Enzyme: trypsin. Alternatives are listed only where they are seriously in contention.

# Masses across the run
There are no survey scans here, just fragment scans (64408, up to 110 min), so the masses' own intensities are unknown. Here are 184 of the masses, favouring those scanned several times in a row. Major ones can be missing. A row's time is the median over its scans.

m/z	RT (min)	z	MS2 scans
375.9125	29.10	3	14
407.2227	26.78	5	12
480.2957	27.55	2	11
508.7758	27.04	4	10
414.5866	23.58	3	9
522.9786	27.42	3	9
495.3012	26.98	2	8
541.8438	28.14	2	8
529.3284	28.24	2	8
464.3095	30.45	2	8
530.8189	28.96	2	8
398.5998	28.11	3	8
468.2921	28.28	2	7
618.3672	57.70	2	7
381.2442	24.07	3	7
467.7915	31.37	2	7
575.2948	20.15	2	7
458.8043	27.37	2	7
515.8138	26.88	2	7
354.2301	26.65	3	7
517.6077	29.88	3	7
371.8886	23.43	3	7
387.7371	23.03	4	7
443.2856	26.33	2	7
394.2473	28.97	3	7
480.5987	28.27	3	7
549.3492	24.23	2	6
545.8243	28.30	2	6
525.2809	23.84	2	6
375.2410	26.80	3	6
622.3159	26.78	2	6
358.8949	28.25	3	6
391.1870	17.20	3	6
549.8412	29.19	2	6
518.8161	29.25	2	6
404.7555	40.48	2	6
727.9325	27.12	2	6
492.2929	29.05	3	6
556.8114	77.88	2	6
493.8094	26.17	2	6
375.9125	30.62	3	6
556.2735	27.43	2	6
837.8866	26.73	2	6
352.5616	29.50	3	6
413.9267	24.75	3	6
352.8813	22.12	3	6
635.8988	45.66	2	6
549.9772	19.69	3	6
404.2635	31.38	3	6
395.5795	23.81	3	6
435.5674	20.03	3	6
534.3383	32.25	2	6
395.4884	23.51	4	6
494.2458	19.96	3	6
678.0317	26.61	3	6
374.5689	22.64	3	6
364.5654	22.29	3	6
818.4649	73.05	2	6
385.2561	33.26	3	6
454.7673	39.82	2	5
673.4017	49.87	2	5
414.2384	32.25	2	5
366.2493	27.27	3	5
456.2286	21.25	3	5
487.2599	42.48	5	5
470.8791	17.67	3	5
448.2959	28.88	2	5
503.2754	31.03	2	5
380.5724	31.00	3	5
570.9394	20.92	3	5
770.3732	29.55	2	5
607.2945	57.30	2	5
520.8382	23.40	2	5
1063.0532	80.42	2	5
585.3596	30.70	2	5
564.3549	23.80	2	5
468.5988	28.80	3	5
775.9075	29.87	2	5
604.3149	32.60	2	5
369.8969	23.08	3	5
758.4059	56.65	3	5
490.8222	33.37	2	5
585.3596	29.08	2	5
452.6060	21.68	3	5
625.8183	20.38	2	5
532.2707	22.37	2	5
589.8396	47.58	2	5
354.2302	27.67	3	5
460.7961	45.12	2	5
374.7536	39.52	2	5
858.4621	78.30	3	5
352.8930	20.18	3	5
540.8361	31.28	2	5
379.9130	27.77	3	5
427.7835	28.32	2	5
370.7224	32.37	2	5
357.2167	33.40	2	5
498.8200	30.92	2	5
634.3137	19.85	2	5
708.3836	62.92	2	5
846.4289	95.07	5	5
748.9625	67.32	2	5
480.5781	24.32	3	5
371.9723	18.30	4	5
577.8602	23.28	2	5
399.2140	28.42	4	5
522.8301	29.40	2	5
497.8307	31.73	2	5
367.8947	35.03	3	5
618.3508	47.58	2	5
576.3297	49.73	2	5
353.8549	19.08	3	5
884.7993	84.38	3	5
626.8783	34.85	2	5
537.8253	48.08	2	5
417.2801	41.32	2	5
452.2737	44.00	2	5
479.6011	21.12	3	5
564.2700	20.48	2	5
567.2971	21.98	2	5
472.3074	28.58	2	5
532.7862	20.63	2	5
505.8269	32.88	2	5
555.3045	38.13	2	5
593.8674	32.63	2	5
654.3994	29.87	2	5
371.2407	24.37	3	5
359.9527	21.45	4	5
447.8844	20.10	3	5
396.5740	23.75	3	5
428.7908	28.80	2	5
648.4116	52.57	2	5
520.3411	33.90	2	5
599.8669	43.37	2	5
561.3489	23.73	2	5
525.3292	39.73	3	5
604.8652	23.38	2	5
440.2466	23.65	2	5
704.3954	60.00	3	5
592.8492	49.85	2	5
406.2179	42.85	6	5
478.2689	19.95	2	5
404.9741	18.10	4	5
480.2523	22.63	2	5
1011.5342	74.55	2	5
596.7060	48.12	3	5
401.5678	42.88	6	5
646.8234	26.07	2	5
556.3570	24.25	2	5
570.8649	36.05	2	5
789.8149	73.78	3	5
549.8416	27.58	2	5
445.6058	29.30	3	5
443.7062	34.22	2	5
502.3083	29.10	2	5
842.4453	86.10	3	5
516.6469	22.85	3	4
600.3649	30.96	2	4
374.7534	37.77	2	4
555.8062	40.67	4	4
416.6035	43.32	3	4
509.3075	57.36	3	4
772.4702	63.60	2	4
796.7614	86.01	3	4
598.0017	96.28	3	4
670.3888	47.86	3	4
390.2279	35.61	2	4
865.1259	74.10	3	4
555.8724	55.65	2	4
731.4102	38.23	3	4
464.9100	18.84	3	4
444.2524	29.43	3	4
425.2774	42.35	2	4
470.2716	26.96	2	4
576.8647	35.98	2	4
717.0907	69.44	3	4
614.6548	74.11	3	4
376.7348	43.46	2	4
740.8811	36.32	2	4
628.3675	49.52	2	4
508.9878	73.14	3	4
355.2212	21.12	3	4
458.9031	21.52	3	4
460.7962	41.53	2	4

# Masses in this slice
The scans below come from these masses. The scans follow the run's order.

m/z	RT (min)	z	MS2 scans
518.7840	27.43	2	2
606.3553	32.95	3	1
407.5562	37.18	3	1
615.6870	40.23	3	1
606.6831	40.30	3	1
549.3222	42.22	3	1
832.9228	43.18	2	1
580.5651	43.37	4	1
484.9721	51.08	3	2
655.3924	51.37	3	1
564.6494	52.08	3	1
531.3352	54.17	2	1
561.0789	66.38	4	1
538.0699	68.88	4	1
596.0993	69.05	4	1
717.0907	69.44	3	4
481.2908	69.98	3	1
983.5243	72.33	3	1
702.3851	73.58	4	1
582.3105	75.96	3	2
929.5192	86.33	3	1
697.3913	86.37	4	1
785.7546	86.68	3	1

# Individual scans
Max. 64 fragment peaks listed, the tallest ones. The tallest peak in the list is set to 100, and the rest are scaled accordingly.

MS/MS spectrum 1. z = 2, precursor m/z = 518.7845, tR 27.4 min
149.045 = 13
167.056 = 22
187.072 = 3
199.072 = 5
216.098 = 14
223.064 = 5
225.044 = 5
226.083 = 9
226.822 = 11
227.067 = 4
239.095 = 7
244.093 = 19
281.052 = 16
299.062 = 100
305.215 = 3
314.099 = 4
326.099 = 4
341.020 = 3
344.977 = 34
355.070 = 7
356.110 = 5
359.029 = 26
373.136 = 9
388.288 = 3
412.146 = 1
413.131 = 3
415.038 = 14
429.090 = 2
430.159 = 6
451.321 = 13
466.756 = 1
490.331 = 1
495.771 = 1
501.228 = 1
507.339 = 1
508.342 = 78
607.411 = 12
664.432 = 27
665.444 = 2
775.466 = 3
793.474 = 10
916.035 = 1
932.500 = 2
Candidate: NEEGVGK[TMTpro], probability 99%
Interpreted peaks: {"187.072": "internal EG", "216.098": "a2", "226.083": "b2-18", "227.067": "b2-17", "244.093": "b2", "305.215": "intact tag", "356.110": "b3-17", "373.136": "b3", "412.146": "b4-18", "413.131": "b4-17", "430.159": "b4", "451.321": "y1", "490.331": "y2-18", "508.342": "y2", "607.411": "y3", "664.432": "y4", "775.466": "y5-18", "793.474": "y5"}

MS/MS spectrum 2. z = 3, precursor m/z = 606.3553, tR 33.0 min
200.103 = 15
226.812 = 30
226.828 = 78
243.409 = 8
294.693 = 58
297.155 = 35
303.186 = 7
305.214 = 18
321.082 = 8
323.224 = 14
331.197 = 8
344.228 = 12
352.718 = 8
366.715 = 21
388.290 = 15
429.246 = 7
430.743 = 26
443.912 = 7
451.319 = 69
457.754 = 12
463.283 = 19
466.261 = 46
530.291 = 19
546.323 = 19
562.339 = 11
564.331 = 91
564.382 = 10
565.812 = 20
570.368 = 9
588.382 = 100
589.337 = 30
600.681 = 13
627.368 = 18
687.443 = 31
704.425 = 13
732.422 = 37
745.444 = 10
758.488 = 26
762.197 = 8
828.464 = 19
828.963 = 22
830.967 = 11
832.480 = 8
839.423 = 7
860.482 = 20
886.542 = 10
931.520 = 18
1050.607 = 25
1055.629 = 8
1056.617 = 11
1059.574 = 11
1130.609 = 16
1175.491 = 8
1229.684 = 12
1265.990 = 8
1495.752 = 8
Candidate: [TMTpro]-SATPAQAQAVHK[TMTpro], probability 99%
Interpreted peaks: {"200.103": "internal AQ", "294.693": "y2^2+", "297.155": "internal PAQ", "305.214": "intact tag", "344.228": "y3^2+", "451.319": "y1", "463.283": "b2", "546.323": "b3-18", "564.331": "b3", "570.368": "y2-18", "588.382": "y2", "600.681": "precursor-17^3+", "627.368": "y9^2+", "687.443": "y3", "704.425": "a5", "732.422": "b5", "758.488": "y4", "832.480": "a6", "860.482": "b6", "886.542": "y5", "931.520": "b7", "1059.574": "b8", "1130.609": "b9", "1229.684": "b10"}

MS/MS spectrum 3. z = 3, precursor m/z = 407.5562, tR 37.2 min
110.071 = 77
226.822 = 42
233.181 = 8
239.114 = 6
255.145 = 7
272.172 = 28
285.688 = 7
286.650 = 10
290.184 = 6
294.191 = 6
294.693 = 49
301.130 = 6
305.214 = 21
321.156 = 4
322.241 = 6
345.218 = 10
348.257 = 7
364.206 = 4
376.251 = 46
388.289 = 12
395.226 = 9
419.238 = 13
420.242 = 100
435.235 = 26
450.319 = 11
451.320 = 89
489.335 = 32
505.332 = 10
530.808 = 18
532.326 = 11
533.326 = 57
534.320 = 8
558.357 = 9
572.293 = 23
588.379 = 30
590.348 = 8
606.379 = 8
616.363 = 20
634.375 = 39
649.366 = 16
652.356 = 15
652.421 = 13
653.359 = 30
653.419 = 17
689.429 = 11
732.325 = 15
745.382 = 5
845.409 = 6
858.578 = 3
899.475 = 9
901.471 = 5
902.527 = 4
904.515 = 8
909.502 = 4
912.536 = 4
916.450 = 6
Candidate: [TMTpro]-ALC[Carbamidomethyl]HYPR, probability 99%
Interpreted peaks: {"110.071": "imm. H", "255.145": "y2-17", "272.172": "y2", "286.650": "y4^2+", "305.214": "intact tag", "348.257": "a1", "376.251": "b1", "435.235": "y3", "489.335": "b2", "572.293": "y4", "649.366": "b3", "732.325": "y5", "845.409": "y6"}

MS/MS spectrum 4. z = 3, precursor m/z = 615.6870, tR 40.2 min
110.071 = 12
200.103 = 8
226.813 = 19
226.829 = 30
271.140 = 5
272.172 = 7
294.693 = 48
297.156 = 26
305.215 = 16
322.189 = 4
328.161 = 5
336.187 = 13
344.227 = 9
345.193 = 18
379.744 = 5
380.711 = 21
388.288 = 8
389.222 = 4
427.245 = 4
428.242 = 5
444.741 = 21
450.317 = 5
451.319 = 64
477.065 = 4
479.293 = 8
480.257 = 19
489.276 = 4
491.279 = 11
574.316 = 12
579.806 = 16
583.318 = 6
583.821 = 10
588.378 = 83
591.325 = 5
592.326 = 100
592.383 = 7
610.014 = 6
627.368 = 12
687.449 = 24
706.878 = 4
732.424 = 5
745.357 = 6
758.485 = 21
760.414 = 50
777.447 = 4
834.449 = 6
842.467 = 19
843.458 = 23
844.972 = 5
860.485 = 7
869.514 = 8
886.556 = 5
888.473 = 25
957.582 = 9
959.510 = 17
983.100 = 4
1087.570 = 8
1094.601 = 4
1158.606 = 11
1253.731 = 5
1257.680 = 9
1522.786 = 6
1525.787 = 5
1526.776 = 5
Compared with scan 2, the neutral mass is about 28.00 Da heavier. Recurring here: scan 2's y1, y2, y2^2+, y3, y3^2+, y4 and y9^2+. Moved by the same mass: that scan's b2 to 491.279, b3 to 592.326, b5 to 760.414, b6 to 888.473, b7 to 959.510.
Candidate: [TMTpro]-S[Formyl]ATPAQAQAVHK[TMTpro], probability 85%; alternatively anything else, probability 15%
Interpreted peaks: {"110.071": "imm. H", "200.103": "internal AQ", "271.140": "internal AQA", "294.693": "y2^2+", "297.156": "internal PAQ", "305.215": "intact tag", "328.161": "internal QAQ", "344.227": "y3^2+", "379.744": "y4^2+", "451.319": "y1", "479.293": "y6^2+", "491.279": "b2", "574.316": "b3-18", "588.378": "y2", "592.326": "b3", "610.014": "precursor-17^3+", "627.368": "y9^2+", "687.449": "y3", "732.424": "a5", "758.485": "y4", "760.414": "b5", "860.485": "a6", "869.514": "y5-17", "888.473": "b6", "957.582": "y6", "959.510": "b7", "1087.570": "b8", "1158.606": "b9", "1253.731": "y9", "1257.680": "b10"}

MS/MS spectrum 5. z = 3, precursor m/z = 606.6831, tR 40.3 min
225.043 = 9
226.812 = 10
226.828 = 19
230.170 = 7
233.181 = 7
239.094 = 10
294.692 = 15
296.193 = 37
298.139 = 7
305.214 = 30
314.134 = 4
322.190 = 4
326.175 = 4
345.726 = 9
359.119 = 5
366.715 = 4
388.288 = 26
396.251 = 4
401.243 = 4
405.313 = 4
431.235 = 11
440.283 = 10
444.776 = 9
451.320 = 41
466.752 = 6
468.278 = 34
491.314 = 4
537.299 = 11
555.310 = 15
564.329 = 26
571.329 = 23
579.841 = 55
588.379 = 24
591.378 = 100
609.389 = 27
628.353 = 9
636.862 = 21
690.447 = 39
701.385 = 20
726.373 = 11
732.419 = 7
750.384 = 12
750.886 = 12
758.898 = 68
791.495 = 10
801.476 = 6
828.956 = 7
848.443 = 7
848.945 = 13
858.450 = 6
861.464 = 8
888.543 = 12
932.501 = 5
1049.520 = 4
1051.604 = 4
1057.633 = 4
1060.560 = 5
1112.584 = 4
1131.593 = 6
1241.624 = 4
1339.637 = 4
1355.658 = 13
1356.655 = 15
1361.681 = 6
Against scan 2, the neutral mass is about 0.98 Da heavier. Recurring here: that scan's b3, b5, y1, y2 and y2^2+. Moved by the same mass: that scan's b6 to 861.464, b7 to 932.501, b8 to 1060.560, b9 to 1131.593.
Candidate: [TMTpro]-SATPAQ[Deamidated]AQAVHK[TMTpro], probability 90%
Interpreted peaks: {"294.692": "y2^2+", "305.214": "intact tag", "451.320": "y1", "564.329": "b3", "588.379": "y2", "732.419": "b5", "861.464": "b6", "932.501": "b7", "1060.560": "b8", "1131.593": "b9"}

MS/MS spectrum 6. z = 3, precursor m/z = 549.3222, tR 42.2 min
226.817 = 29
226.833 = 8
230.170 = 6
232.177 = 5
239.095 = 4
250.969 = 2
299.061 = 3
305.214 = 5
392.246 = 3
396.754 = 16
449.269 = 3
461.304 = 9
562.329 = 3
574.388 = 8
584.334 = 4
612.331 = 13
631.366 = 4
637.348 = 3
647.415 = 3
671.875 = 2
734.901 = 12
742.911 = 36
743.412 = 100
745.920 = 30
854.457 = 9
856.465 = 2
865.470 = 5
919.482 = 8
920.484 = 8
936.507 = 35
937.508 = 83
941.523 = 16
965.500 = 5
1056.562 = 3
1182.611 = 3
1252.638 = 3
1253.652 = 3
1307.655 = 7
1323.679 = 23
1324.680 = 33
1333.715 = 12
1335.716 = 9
Candidate: [TMTpro]-SGYLEQGK[TMTpro]R, probability 90%
Interpreted peaks: {"305.214": "intact tag", "392.246": "b1", "396.754": "y4^2+", "449.269": "b2", "584.334": "a3", "612.331": "b3", "647.415": "y3-17", "854.457": "b5"}

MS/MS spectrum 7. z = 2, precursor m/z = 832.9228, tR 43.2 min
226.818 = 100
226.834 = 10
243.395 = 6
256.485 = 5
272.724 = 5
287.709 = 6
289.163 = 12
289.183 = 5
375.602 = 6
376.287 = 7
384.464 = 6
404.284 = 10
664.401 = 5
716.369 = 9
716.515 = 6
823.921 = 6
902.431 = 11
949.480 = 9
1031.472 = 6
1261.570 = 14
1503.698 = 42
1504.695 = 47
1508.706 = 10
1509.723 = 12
Candidate: [TMTpro]-VTEEGELANENR, probability 90%
Interpreted peaks: {"289.163": "y2", "376.287": "a1", "404.284": "b1", "716.369": "y6", "823.921": "precursor-18^2+", "902.431": "y8", "949.480": "b6", "1031.472": "y9", "1261.570": "y11"}

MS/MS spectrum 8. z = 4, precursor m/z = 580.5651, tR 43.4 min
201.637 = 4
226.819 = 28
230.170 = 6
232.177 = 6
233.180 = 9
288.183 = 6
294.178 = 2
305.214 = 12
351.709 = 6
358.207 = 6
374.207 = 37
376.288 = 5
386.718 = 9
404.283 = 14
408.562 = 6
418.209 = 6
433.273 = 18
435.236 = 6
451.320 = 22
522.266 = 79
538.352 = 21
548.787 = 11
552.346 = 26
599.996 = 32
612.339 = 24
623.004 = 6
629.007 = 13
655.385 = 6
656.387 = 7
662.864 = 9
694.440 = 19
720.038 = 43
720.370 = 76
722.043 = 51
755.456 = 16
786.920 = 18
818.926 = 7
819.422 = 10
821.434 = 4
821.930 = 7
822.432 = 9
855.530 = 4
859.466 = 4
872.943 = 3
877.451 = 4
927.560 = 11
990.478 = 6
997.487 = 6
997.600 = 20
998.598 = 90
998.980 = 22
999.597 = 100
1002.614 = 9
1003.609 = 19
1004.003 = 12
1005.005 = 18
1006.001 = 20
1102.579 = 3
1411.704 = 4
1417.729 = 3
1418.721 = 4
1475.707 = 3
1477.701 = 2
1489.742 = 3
Candidate: [TMTpro]-NRGDFTTPGK[TMTpro]DSPYR, probability 60%; alternatively anything else, probability 40%
Interpreted peaks: {"288.183": "b2^2+", "305.214": "intact tag", "374.207": "b4^2+", "408.562": "y8^3+", "418.209": "y3-17", "435.236": "y3", "522.266": "y4", "548.787": "b7^2+", "599.996": "b11^3+", "612.339": "y8^2+", "629.007": "b12^3+", "662.864": "y9^2+", "786.920": "y11^2+", "872.943": "y13^2+", "877.451": "b5-17"}

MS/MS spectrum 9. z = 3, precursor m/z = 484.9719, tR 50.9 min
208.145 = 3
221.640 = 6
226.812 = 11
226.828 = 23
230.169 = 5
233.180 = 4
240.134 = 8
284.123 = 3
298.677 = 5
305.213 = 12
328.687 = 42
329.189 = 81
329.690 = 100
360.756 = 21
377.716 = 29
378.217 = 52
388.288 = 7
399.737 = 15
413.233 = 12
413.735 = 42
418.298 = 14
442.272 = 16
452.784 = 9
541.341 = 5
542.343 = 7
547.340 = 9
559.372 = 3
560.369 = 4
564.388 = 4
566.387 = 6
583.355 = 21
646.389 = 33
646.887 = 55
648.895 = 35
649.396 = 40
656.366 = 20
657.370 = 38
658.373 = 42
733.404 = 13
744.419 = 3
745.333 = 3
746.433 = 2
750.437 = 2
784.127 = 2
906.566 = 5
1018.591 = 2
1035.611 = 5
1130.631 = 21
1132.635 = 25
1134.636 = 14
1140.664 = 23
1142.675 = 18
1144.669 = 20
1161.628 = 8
Candidate: [TMTpro]-LEADK[TMTpro]LR, probability 50%; alternatively anything else, probability 50%
Interpreted peaks: {"305.213": "intact tag", "360.756": "y3^2+", "418.298": "b1", "547.340": "b2", "583.355": "b5^2+", "733.404": "b4", "906.566": "y5", "1018.591": "y6-17", "1035.611": "y6"}

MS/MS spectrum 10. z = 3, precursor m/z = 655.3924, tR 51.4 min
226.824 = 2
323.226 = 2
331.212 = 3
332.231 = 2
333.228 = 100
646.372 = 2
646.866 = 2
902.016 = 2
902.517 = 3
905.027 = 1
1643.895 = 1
Candidate: [TMTpro]-ELDYK[TMTpro]GGAAK[TMTpro], probability 60%; alternatively anything else, probability 40%
Interpreted peaks: no assignments

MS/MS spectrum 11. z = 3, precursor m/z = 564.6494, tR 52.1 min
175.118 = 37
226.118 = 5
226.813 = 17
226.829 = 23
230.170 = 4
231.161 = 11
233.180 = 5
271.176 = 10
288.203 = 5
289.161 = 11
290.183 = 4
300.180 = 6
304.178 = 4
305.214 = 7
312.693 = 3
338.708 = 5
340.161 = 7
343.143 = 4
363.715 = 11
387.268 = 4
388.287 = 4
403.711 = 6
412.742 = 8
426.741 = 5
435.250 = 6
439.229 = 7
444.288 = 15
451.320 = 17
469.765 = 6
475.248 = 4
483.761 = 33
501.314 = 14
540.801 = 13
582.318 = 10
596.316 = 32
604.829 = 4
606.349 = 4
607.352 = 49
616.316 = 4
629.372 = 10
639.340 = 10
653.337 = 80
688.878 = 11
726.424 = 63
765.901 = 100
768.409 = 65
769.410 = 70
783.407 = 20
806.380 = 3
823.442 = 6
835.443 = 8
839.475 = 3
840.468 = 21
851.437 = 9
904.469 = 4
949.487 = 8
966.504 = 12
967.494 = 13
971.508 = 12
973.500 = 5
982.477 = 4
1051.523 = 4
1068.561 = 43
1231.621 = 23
Candidate: [TMTpro]-RYPMNPQNVIR, probability 99%
Interpreted peaks: {"175.118": "y1", "226.118": "internal PQ", "231.161": "b1^2+", "271.176": "y2-17", "288.203": "y2", "304.178": "b2-17^2+", "305.214": "intact tag", "312.693": "b2^2+", "340.161": "internal NPQ", "343.143": "internal PMN", "363.715": "y6^2+", "387.268": "y3", "426.741": "b4^2+", "439.229": "internal PQNV", "475.248": "b5-17^2+", "483.761": "b5^2+", "501.314": "y4", "596.316": "b7^2+", "607.352": "b2-17", "616.316": "y10^2+", "629.372": "y5", "653.337": "b8^2+", "726.424": "y6", "823.442": "y7-17", "835.443": "b4-17", "840.468": "y7", "949.487": "b5-17", "971.508": "y8", "1068.561": "y9", "1231.621": "y10"}

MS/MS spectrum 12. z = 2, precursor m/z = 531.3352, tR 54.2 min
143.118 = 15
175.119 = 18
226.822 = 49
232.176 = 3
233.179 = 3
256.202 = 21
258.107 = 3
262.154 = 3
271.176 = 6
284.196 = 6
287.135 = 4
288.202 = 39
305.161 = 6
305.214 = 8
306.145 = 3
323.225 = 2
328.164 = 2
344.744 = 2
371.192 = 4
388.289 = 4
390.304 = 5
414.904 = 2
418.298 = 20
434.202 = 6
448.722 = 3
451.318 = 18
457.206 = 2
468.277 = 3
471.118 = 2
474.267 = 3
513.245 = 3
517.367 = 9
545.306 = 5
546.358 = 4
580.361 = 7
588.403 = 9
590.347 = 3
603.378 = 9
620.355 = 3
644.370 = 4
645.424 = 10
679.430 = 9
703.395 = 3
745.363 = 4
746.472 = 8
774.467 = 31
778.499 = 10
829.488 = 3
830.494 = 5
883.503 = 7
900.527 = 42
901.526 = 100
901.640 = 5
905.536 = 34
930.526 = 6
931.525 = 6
Candidate: [TMTpro]-LVAGEIR, probability 99%
Interpreted peaks: {"175.119": "y1", "258.107": "internal AGE", "271.176": "y2-17", "288.202": "y2", "305.214": "intact tag", "371.192": "internal AGEI", "390.304": "a1", "418.298": "b1", "474.267": "y4", "517.367": "b2", "545.306": "y5", "588.403": "b3", "644.370": "y6", "645.424": "b4", "746.472": "a5", "774.467": "b5"}

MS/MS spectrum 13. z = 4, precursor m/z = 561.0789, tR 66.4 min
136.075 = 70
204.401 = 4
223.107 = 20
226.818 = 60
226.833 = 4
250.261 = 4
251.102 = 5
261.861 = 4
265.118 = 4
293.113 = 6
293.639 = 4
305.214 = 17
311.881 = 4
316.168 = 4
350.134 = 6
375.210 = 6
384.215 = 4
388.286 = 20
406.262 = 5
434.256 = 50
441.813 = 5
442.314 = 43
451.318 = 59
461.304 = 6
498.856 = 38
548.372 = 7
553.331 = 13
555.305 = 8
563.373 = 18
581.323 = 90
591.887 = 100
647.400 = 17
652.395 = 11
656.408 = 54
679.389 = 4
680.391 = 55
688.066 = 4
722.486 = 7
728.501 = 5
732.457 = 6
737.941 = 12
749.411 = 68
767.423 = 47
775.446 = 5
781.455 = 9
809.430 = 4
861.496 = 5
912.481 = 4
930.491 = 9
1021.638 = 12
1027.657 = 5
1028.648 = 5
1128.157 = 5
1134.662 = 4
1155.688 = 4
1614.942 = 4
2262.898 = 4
Candidate: [TMTpro]-EFVSYEGELK[TMTpro]K[TMTpro], probability 99%
Interpreted peaks: {"136.075": "imm. Y", "223.107": "internal SY-28", "251.102": "internal SY", "265.118": "internal YE-28", "293.113": "internal YE", "305.214": "intact tag", "350.134": "internal YEG", "406.262": "a1", "434.256": "b1", "442.314": "y2^2+", "451.318": "y1", "498.856": "y3^2+", "553.331": "a2", "563.373": "y4^2+", "581.323": "b2", "591.887": "y5^2+", "647.400": "y6-18^2+", "652.395": "a3", "656.408": "y6^2+", "680.391": "b3", "732.457": "internal GELK[TMTpro]", "737.941": "y7^2+", "749.411": "b4-18", "767.423": "b4", "781.455": "y8^2+", "912.481": "b5-18", "930.491": "b5"}

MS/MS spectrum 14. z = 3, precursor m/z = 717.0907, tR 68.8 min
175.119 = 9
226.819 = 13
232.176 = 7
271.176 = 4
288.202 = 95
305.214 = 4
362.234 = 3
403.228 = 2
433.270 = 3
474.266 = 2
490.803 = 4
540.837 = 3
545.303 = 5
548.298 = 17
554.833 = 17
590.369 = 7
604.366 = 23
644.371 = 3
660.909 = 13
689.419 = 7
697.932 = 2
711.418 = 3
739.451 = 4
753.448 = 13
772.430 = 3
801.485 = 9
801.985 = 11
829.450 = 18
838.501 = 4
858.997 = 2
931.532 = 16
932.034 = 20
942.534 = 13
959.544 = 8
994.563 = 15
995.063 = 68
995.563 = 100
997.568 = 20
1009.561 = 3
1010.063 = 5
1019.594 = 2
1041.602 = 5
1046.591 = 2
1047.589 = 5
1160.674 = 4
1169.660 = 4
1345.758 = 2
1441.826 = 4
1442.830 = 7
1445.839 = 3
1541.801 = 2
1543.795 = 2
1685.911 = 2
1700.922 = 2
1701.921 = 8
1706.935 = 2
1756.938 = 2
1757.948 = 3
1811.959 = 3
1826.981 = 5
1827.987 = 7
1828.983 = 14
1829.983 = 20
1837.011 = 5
Candidate: [TMTpro]-GADK[TMTpro]QVIGQVAADLR, probability 99%
Interpreted peaks: {"175.119": "y1", "271.176": "y2-17", "288.202": "y2", "305.214": "intact tag", "362.234": "b1", "403.228": "y3", "433.270": "b2", "474.266": "y4", "490.803": "b4^2+", "545.303": "y5", "548.298": "b3", "554.833": "b5^2+", "604.366": "b6^2+", "644.371": "y6", "660.909": "b7^2+", "689.419": "b8^2+", "711.418": "precursor-17^3+", "753.448": "b9^2+", "772.430": "y7", "801.485": "y12^2+", "801.985": "y12^2+ isotope", "829.450": "y8", "838.501": "b11^2+", "858.997": "y13^2+", "931.532": "b13^2+", "932.034": "b13^2+ isotope", "942.534": "y9", "1041.602": "y10", "1169.660": "y11"}

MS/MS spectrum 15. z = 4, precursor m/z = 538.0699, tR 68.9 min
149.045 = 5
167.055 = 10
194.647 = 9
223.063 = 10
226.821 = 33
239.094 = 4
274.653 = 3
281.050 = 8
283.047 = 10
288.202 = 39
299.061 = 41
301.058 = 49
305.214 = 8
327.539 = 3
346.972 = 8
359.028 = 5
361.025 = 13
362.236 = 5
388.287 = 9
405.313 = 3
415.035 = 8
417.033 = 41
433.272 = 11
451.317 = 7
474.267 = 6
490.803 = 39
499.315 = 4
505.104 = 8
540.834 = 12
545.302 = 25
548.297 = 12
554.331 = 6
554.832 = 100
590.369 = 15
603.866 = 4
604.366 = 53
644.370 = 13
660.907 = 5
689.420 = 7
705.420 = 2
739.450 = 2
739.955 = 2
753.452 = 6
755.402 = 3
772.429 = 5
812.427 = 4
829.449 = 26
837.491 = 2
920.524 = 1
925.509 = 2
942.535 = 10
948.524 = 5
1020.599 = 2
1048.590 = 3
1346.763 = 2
Same neutral mass as scan 14, at another charge and at about the same time. Shared peaks include scan 14's b9^2+, y2, y4, y5, y6, y7, y8 and y9.
Candidate: [TMTpro]-GADK[TMTpro]QVIGQVAADLR, probability 99%
Interpreted peaks: {"288.202": "y2", "305.214": "intact tag", "362.236": "b1", "433.272": "b2", "474.267": "y4", "490.803": "b4^2+", "545.302": "y5", "548.297": "b3", "554.832": "b5^2+", "604.366": "b6^2+", "644.370": "y6", "660.907": "b7^2+", "689.420": "b8^2+", "753.452": "b9^2+", "755.402": "y7-17", "772.429": "y7", "812.427": "y8-17", "829.449": "y8", "925.509": "y9-17", "942.535": "y9"}

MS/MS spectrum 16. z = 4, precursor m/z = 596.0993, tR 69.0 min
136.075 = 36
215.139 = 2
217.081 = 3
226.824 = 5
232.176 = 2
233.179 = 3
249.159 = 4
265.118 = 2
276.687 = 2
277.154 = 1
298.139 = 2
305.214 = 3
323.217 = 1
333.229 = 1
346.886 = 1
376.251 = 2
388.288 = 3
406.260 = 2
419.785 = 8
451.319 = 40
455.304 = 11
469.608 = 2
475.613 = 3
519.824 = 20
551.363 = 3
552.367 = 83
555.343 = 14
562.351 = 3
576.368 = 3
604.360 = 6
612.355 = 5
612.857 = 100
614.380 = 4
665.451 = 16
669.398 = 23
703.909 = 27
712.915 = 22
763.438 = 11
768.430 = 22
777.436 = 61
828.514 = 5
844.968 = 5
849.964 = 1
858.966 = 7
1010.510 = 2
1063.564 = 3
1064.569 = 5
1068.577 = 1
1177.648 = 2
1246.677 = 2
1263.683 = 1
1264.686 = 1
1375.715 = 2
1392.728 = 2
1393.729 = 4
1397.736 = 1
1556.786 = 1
Candidate: [TMTpro]-TK[TMTpro]AEADISEYITK[TMTpro], probability 99%
Interpreted peaks: {"136.075": "imm. Y", "215.139": "internal IT", "217.081": "internal SE", "249.159": "internal YI-28", "276.687": "y2^2+", "277.154": "internal YI", "305.214": "intact tag", "333.229": "y3^2+", "406.260": "b1", "419.785": "b2^2+", "451.319": "y1", "455.304": "b3^2+", "519.824": "b4^2+", "552.367": "y2", "555.343": "b5^2+", "612.857": "b6^2+", "665.451": "y3", "669.398": "b7^2+", "703.909": "b8-18^2+", "712.915": "b8^2+", "768.430": "b9-18^2+", "777.436": "b9^2+", "828.514": "y4", "849.964": "b10-18^2+", "858.966": "b10^2+"}

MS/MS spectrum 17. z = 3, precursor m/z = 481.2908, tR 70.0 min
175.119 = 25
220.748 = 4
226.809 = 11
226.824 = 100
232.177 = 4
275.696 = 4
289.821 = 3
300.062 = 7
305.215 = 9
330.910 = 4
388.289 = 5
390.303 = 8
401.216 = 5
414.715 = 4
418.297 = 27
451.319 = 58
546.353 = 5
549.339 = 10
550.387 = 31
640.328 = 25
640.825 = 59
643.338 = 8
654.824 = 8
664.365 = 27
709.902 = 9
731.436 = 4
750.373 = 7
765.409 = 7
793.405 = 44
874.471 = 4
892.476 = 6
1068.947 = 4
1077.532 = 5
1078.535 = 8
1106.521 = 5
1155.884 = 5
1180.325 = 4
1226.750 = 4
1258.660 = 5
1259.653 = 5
Candidate: [TMTpro]-LMDEVVK[TMTpro], probability 99%
Interpreted peaks: {"275.696": "y2^2+", "305.215": "intact tag", "390.303": "a1", "418.297": "b1", "451.319": "y1", "549.339": "b2", "550.387": "y2", "664.365": "b3", "765.409": "a4", "793.405": "b4", "874.471": "b5-18", "892.476": "b5"}

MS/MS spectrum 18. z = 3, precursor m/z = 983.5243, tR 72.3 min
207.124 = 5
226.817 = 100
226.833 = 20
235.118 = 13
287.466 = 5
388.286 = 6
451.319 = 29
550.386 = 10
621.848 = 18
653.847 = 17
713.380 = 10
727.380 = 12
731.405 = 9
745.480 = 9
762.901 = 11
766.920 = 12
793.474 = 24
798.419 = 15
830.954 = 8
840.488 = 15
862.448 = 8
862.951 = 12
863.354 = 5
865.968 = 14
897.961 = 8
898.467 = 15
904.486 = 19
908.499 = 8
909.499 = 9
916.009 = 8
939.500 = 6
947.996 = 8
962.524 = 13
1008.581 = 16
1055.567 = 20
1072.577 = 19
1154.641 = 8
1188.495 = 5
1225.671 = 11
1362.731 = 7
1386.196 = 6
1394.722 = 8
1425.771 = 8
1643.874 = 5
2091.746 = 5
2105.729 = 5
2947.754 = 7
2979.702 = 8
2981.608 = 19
Candidate: [TMTpro]-PM[Oxidation]INQPAPHFAAQAVFDGGEVK[TMTpro], probability 99%
Interpreted peaks: {"451.319": "y1", "550.386": "y2", "653.847": "b9^2+", "727.380": "b10^2+", "762.901": "b11^2+", "793.474": "y5", "798.419": "b12^2+", "840.488": "b5-64", "862.448": "b13^2+", "862.951": "b13^2+ isotope", "897.961": "b14^2+", "898.467": "b14^2+ isotope", "904.486": "b5", "908.499": "y6", "909.499": "y6 isotope", "1008.581": "b7-64", "1055.567": "y7", "1072.577": "b7", "1154.641": "y8", "1225.671": "y9"}

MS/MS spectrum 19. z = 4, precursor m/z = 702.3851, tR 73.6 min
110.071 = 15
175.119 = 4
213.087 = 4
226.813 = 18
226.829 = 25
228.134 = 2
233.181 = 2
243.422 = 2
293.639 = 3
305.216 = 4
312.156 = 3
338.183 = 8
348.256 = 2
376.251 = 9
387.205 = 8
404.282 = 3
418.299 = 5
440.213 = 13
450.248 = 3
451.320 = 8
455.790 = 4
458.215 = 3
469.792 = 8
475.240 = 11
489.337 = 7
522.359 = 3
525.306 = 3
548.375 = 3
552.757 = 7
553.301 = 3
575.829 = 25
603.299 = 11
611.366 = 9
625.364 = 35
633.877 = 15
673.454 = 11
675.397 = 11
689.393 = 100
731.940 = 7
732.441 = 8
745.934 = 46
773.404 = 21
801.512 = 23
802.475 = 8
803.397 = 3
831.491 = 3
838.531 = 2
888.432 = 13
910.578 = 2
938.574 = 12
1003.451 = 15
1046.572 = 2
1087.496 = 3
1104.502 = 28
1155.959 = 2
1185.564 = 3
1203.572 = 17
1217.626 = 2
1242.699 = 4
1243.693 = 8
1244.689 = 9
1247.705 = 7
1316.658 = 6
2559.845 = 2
Candidate: [TMTpro]-AILAQHPDVQIIVTDDGLQHYR, probability 99%
Interpreted peaks: {"110.071": "imm. H", "175.119": "y1", "213.087": "internal PD", "228.134": "internal VQ", "293.639": "y4-17^2+", "305.216": "intact tag", "312.156": "internal PDV", "338.183": "y2", "348.256": "a1", "376.251": "b1", "387.205": "y6^2+", "440.213": "internal PDVQ", "450.248": "internal LAQH", "458.215": "y3-17", "469.792": "b6^2+", "475.240": "y3", "489.337": "b2", "552.757": "y9^2+", "553.301": "internal PDVQI", "575.829": "b8^2+", "603.299": "y4", "625.364": "b9^2+", "673.454": "b4", "689.393": "b10^2+", "745.934": "b11^2+", "773.404": "y6", "801.512": "b5", "802.475": "b12^2+", "888.432": "y7", "910.578": "a6", "938.574": "b6", "1003.451": "y8", "1104.502": "y9", "1185.564": "y10-18", "1203.572": "y10", "1316.658": "y11"}

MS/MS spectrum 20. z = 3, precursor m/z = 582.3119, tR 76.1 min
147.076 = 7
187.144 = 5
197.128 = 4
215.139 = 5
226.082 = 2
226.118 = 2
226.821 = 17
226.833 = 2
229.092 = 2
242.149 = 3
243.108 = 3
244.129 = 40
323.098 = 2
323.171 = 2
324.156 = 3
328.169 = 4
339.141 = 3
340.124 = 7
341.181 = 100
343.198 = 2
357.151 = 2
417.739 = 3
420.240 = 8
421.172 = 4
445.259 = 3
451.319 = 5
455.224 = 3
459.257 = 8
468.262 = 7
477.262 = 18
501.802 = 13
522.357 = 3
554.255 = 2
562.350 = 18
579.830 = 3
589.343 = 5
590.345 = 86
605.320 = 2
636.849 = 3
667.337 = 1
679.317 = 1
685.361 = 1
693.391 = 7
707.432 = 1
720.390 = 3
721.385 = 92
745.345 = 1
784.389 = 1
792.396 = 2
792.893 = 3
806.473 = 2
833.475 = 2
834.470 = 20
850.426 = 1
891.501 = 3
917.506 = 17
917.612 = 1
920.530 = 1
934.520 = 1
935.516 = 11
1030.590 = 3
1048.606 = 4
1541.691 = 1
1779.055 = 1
Candidate: [TMTpro]-DGLMLTLQNNPPQ, probability 99%
Interpreted peaks: {"147.076": "y1", "187.144": "internal LT-28", "197.128": "internal LT-18", "215.139": "internal LT", "226.118": "y2-18", "229.092": "internal NN", "242.149": "internal LQ", "243.108": "internal QN", "244.129": "y2", "323.171": "y3-18", "324.156": "y3-17", "341.181": "y3", "343.198": "internal TLQ", "357.151": "internal QNN", "420.240": "b1", "455.224": "y4", "477.262": "b2", "562.350": "a3", "590.345": "b3", "693.391": "a4", "721.385": "b4", "806.473": "a5", "834.470": "b5", "917.506": "b6-18", "935.516": "b6", "1030.590": "b7-18", "1048.606": "b7"}

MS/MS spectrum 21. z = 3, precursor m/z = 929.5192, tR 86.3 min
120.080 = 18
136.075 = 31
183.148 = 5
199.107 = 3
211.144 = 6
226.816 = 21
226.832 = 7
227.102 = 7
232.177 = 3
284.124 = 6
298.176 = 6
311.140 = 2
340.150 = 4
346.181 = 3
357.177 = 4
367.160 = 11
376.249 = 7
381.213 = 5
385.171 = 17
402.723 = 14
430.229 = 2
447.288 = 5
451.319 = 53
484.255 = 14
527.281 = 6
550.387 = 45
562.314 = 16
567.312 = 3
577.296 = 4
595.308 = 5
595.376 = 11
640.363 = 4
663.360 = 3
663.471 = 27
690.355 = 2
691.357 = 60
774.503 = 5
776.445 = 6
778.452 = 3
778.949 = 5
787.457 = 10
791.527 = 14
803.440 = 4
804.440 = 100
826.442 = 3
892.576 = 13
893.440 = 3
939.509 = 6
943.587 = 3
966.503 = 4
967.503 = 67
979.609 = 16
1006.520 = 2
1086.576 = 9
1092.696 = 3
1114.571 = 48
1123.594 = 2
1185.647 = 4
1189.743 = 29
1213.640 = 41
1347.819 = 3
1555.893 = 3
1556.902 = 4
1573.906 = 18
Candidate: [TMTpro]-AADEIYFVPEGTPLSTQLVK[TMTpro], probability 99%
Interpreted peaks: {"120.080": "imm. F", "136.075": "imm. Y", "183.148": "internal PL-28", "199.107": "internal TP", "211.144": "internal PL", "227.102": "internal PE", "284.124": "internal PEG", "298.176": "internal PLS", "311.140": "internal YF", "376.249": "b1", "385.171": "internal PEGT", "430.229": "internal LSTQ", "447.288": "b2", "451.319": "y1", "527.281": "internal PLSTQ", "550.387": "y2", "562.314": "b3", "595.308": "internal PEGTPL", "595.376": "y8^2+", "640.363": "internal PLSTQL", "663.360": "a4", "663.471": "y3", "691.357": "b4", "774.503": "y4-17", "776.445": "a5", "778.452": "y12-18^2+", "778.949": "y12-17^2+", "787.457": "y12^2+", "791.527": "y4", "804.440": "b5", "892.576": "y5", "939.509": "a6", "967.503": "b6", "979.609": "y6", "1086.576": "a7", "1092.696": "y7", "1114.571": "b7", "1185.647": "a8", "1189.743": "y8", "1213.640": "b8", "1347.819": "y10", "1555.893": "y12-18", "1556.902": "y12-18 isotope", "1573.906": "y12"}

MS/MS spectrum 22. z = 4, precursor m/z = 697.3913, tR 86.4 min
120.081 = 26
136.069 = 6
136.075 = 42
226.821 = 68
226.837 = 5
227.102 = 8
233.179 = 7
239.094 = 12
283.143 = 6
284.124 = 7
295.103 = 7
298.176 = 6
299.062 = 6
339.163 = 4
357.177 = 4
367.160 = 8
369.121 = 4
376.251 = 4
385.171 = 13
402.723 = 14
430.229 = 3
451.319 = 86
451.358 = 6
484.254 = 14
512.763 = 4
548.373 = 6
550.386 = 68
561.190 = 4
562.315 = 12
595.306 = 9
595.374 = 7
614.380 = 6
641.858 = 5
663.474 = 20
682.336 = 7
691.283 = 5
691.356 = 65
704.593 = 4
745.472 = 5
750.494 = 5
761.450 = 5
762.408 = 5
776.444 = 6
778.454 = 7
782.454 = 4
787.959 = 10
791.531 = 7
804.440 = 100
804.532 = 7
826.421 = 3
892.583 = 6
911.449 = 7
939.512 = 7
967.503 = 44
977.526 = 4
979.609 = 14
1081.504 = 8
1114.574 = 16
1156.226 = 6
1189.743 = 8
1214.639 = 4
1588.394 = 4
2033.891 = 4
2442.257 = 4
The same neutral mass as scan 21, in a different charge state and at about the same time. Recurring here: that scan's y1, y2, y3, y4, y5, y6, y8 and y8^2+.
Candidate: [TMTpro]-AADEIYFVPEGTPLSTQLVK[TMTpro], probability 99%
Interpreted peaks: {"120.081": "imm. F", "136.075": "imm. Y", "227.102": "internal PE", "284.124": "internal PEG", "298.176": "internal PLS", "376.251": "b1", "385.171": "internal PEGT", "430.229": "internal LSTQ", "451.319": "y1", "550.386": "y2", "562.315": "b3", "595.306": "internal PEGTPL", "595.374": "y8^2+", "663.474": "y3", "691.356": "b4", "776.444": "a5", "778.454": "y12-18^2+", "791.531": "y4", "804.440": "b5", "892.583": "y5", "939.512": "a6", "967.503": "b6", "979.609": "y6", "1114.574": "b7", "1189.743": "y8"}

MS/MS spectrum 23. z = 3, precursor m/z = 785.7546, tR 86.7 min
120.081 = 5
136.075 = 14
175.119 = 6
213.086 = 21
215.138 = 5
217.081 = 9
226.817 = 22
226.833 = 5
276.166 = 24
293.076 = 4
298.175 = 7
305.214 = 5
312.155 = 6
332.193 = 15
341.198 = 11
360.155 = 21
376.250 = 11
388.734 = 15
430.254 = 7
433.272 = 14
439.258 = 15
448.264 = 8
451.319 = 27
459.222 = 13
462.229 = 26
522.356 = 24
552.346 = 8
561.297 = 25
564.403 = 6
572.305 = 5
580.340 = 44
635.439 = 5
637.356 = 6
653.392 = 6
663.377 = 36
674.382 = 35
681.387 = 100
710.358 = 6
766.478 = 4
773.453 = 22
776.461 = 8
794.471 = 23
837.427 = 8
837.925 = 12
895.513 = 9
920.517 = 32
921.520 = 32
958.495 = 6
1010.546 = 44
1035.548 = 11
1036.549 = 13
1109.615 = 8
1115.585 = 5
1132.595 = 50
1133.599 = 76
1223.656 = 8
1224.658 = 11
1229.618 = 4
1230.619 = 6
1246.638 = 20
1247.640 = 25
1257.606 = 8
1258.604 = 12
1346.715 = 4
Candidate: [TMTpro]-AGFTITDVNPDFVIVGETR, probability 99%
Interpreted peaks: {"120.081": "imm. F", "175.119": "y1", "213.086": "internal PD", "215.138": "internal TI", "217.081": "internal TD", "276.166": "y2", "305.214": "intact tag", "360.155": "internal PDF", "376.250": "b1", "433.272": "b2", "459.222": "internal PDFV", "462.229": "y4", "552.346": "a3", "561.297": "y5", "572.305": "internal PDFVI", "580.340": "b3", "653.392": "a4", "663.377": "b4-18", "674.382": "y6", "681.387": "b4", "766.478": "a5", "773.453": "y7", "776.461": "b5-18", "794.471": "b5", "895.513": "b6", "920.517": "y8", "921.520": "y8 isotope", "1010.546": "b7", "1035.548": "y9", "1036.549": "y9 isotope", "1109.615": "b8", "1132.595": "y10", "1223.656": "b9", "1224.658": "b9 isotope", "1229.618": "y11-17", "1230.619": "y11-17 isotope", "1246.638": "y11", "1247.640": "y11 isotope"}

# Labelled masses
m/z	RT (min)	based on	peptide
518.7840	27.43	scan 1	NEEGVGK[TMTpro]
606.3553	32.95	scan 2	[TMTpro]-SATPAQAQAVHK[TMTpro]
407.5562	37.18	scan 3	[TMTpro]-ALC[Carbamidomethyl]HYPR
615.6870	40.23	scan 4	[TMTpro]-S[Formyl]ATPAQAQAVHK[TMTpro]
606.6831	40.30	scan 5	[TMTpro]-SATPAQ[Deamidated]AQAVHK[TMTpro]
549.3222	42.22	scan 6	[TMTpro]-SGYLEQGK[TMTpro]R
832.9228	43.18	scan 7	[TMTpro]-VTEEGELANENR
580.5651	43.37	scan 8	[TMTpro]-NRGDFTTPGK[TMTpro]DSPYR (uncertain)
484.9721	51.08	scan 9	[TMTpro]-LEADK[TMTpro]LR (uncertain)
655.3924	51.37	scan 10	[TMTpro]-ELDYK[TMTpro]GGAAK[TMTpro] (uncertain)
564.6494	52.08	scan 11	[TMTpro]-RYPMNPQNVIR
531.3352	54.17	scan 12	[TMTpro]-LVAGEIR
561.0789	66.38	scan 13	[TMTpro]-EFVSYEGELK[TMTpro]K[TMTpro]
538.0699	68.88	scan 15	[TMTpro]-GADK[TMTpro]QVIGQVAADLR
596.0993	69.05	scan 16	[TMTpro]-TK[TMTpro]AEADISEYITK[TMTpro]
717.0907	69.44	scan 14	[TMTpro]-GADK[TMTpro]QVIGQVAADLR
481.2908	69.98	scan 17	[TMTpro]-LMDEVVK[TMTpro]
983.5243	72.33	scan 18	[TMTpro]-PM[Oxidation]INQPAPHFAAQAVFDGGEVK[TMTpro]
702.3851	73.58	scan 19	[TMTpro]-AILAQHPDVQIIVTDDGLQHYR
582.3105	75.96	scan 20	[TMTpro]-DGLMLTLQNNPPQ
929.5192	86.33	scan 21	[TMTpro]-AADEIYFVPEGTPLSTQLVK[TMTpro]
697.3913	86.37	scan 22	[TMTpro]-AADEIYFVPEGTPLSTQLVK[TMTpro]
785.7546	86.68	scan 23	[TMTpro]-AGFTITDVNPDFVIVGETR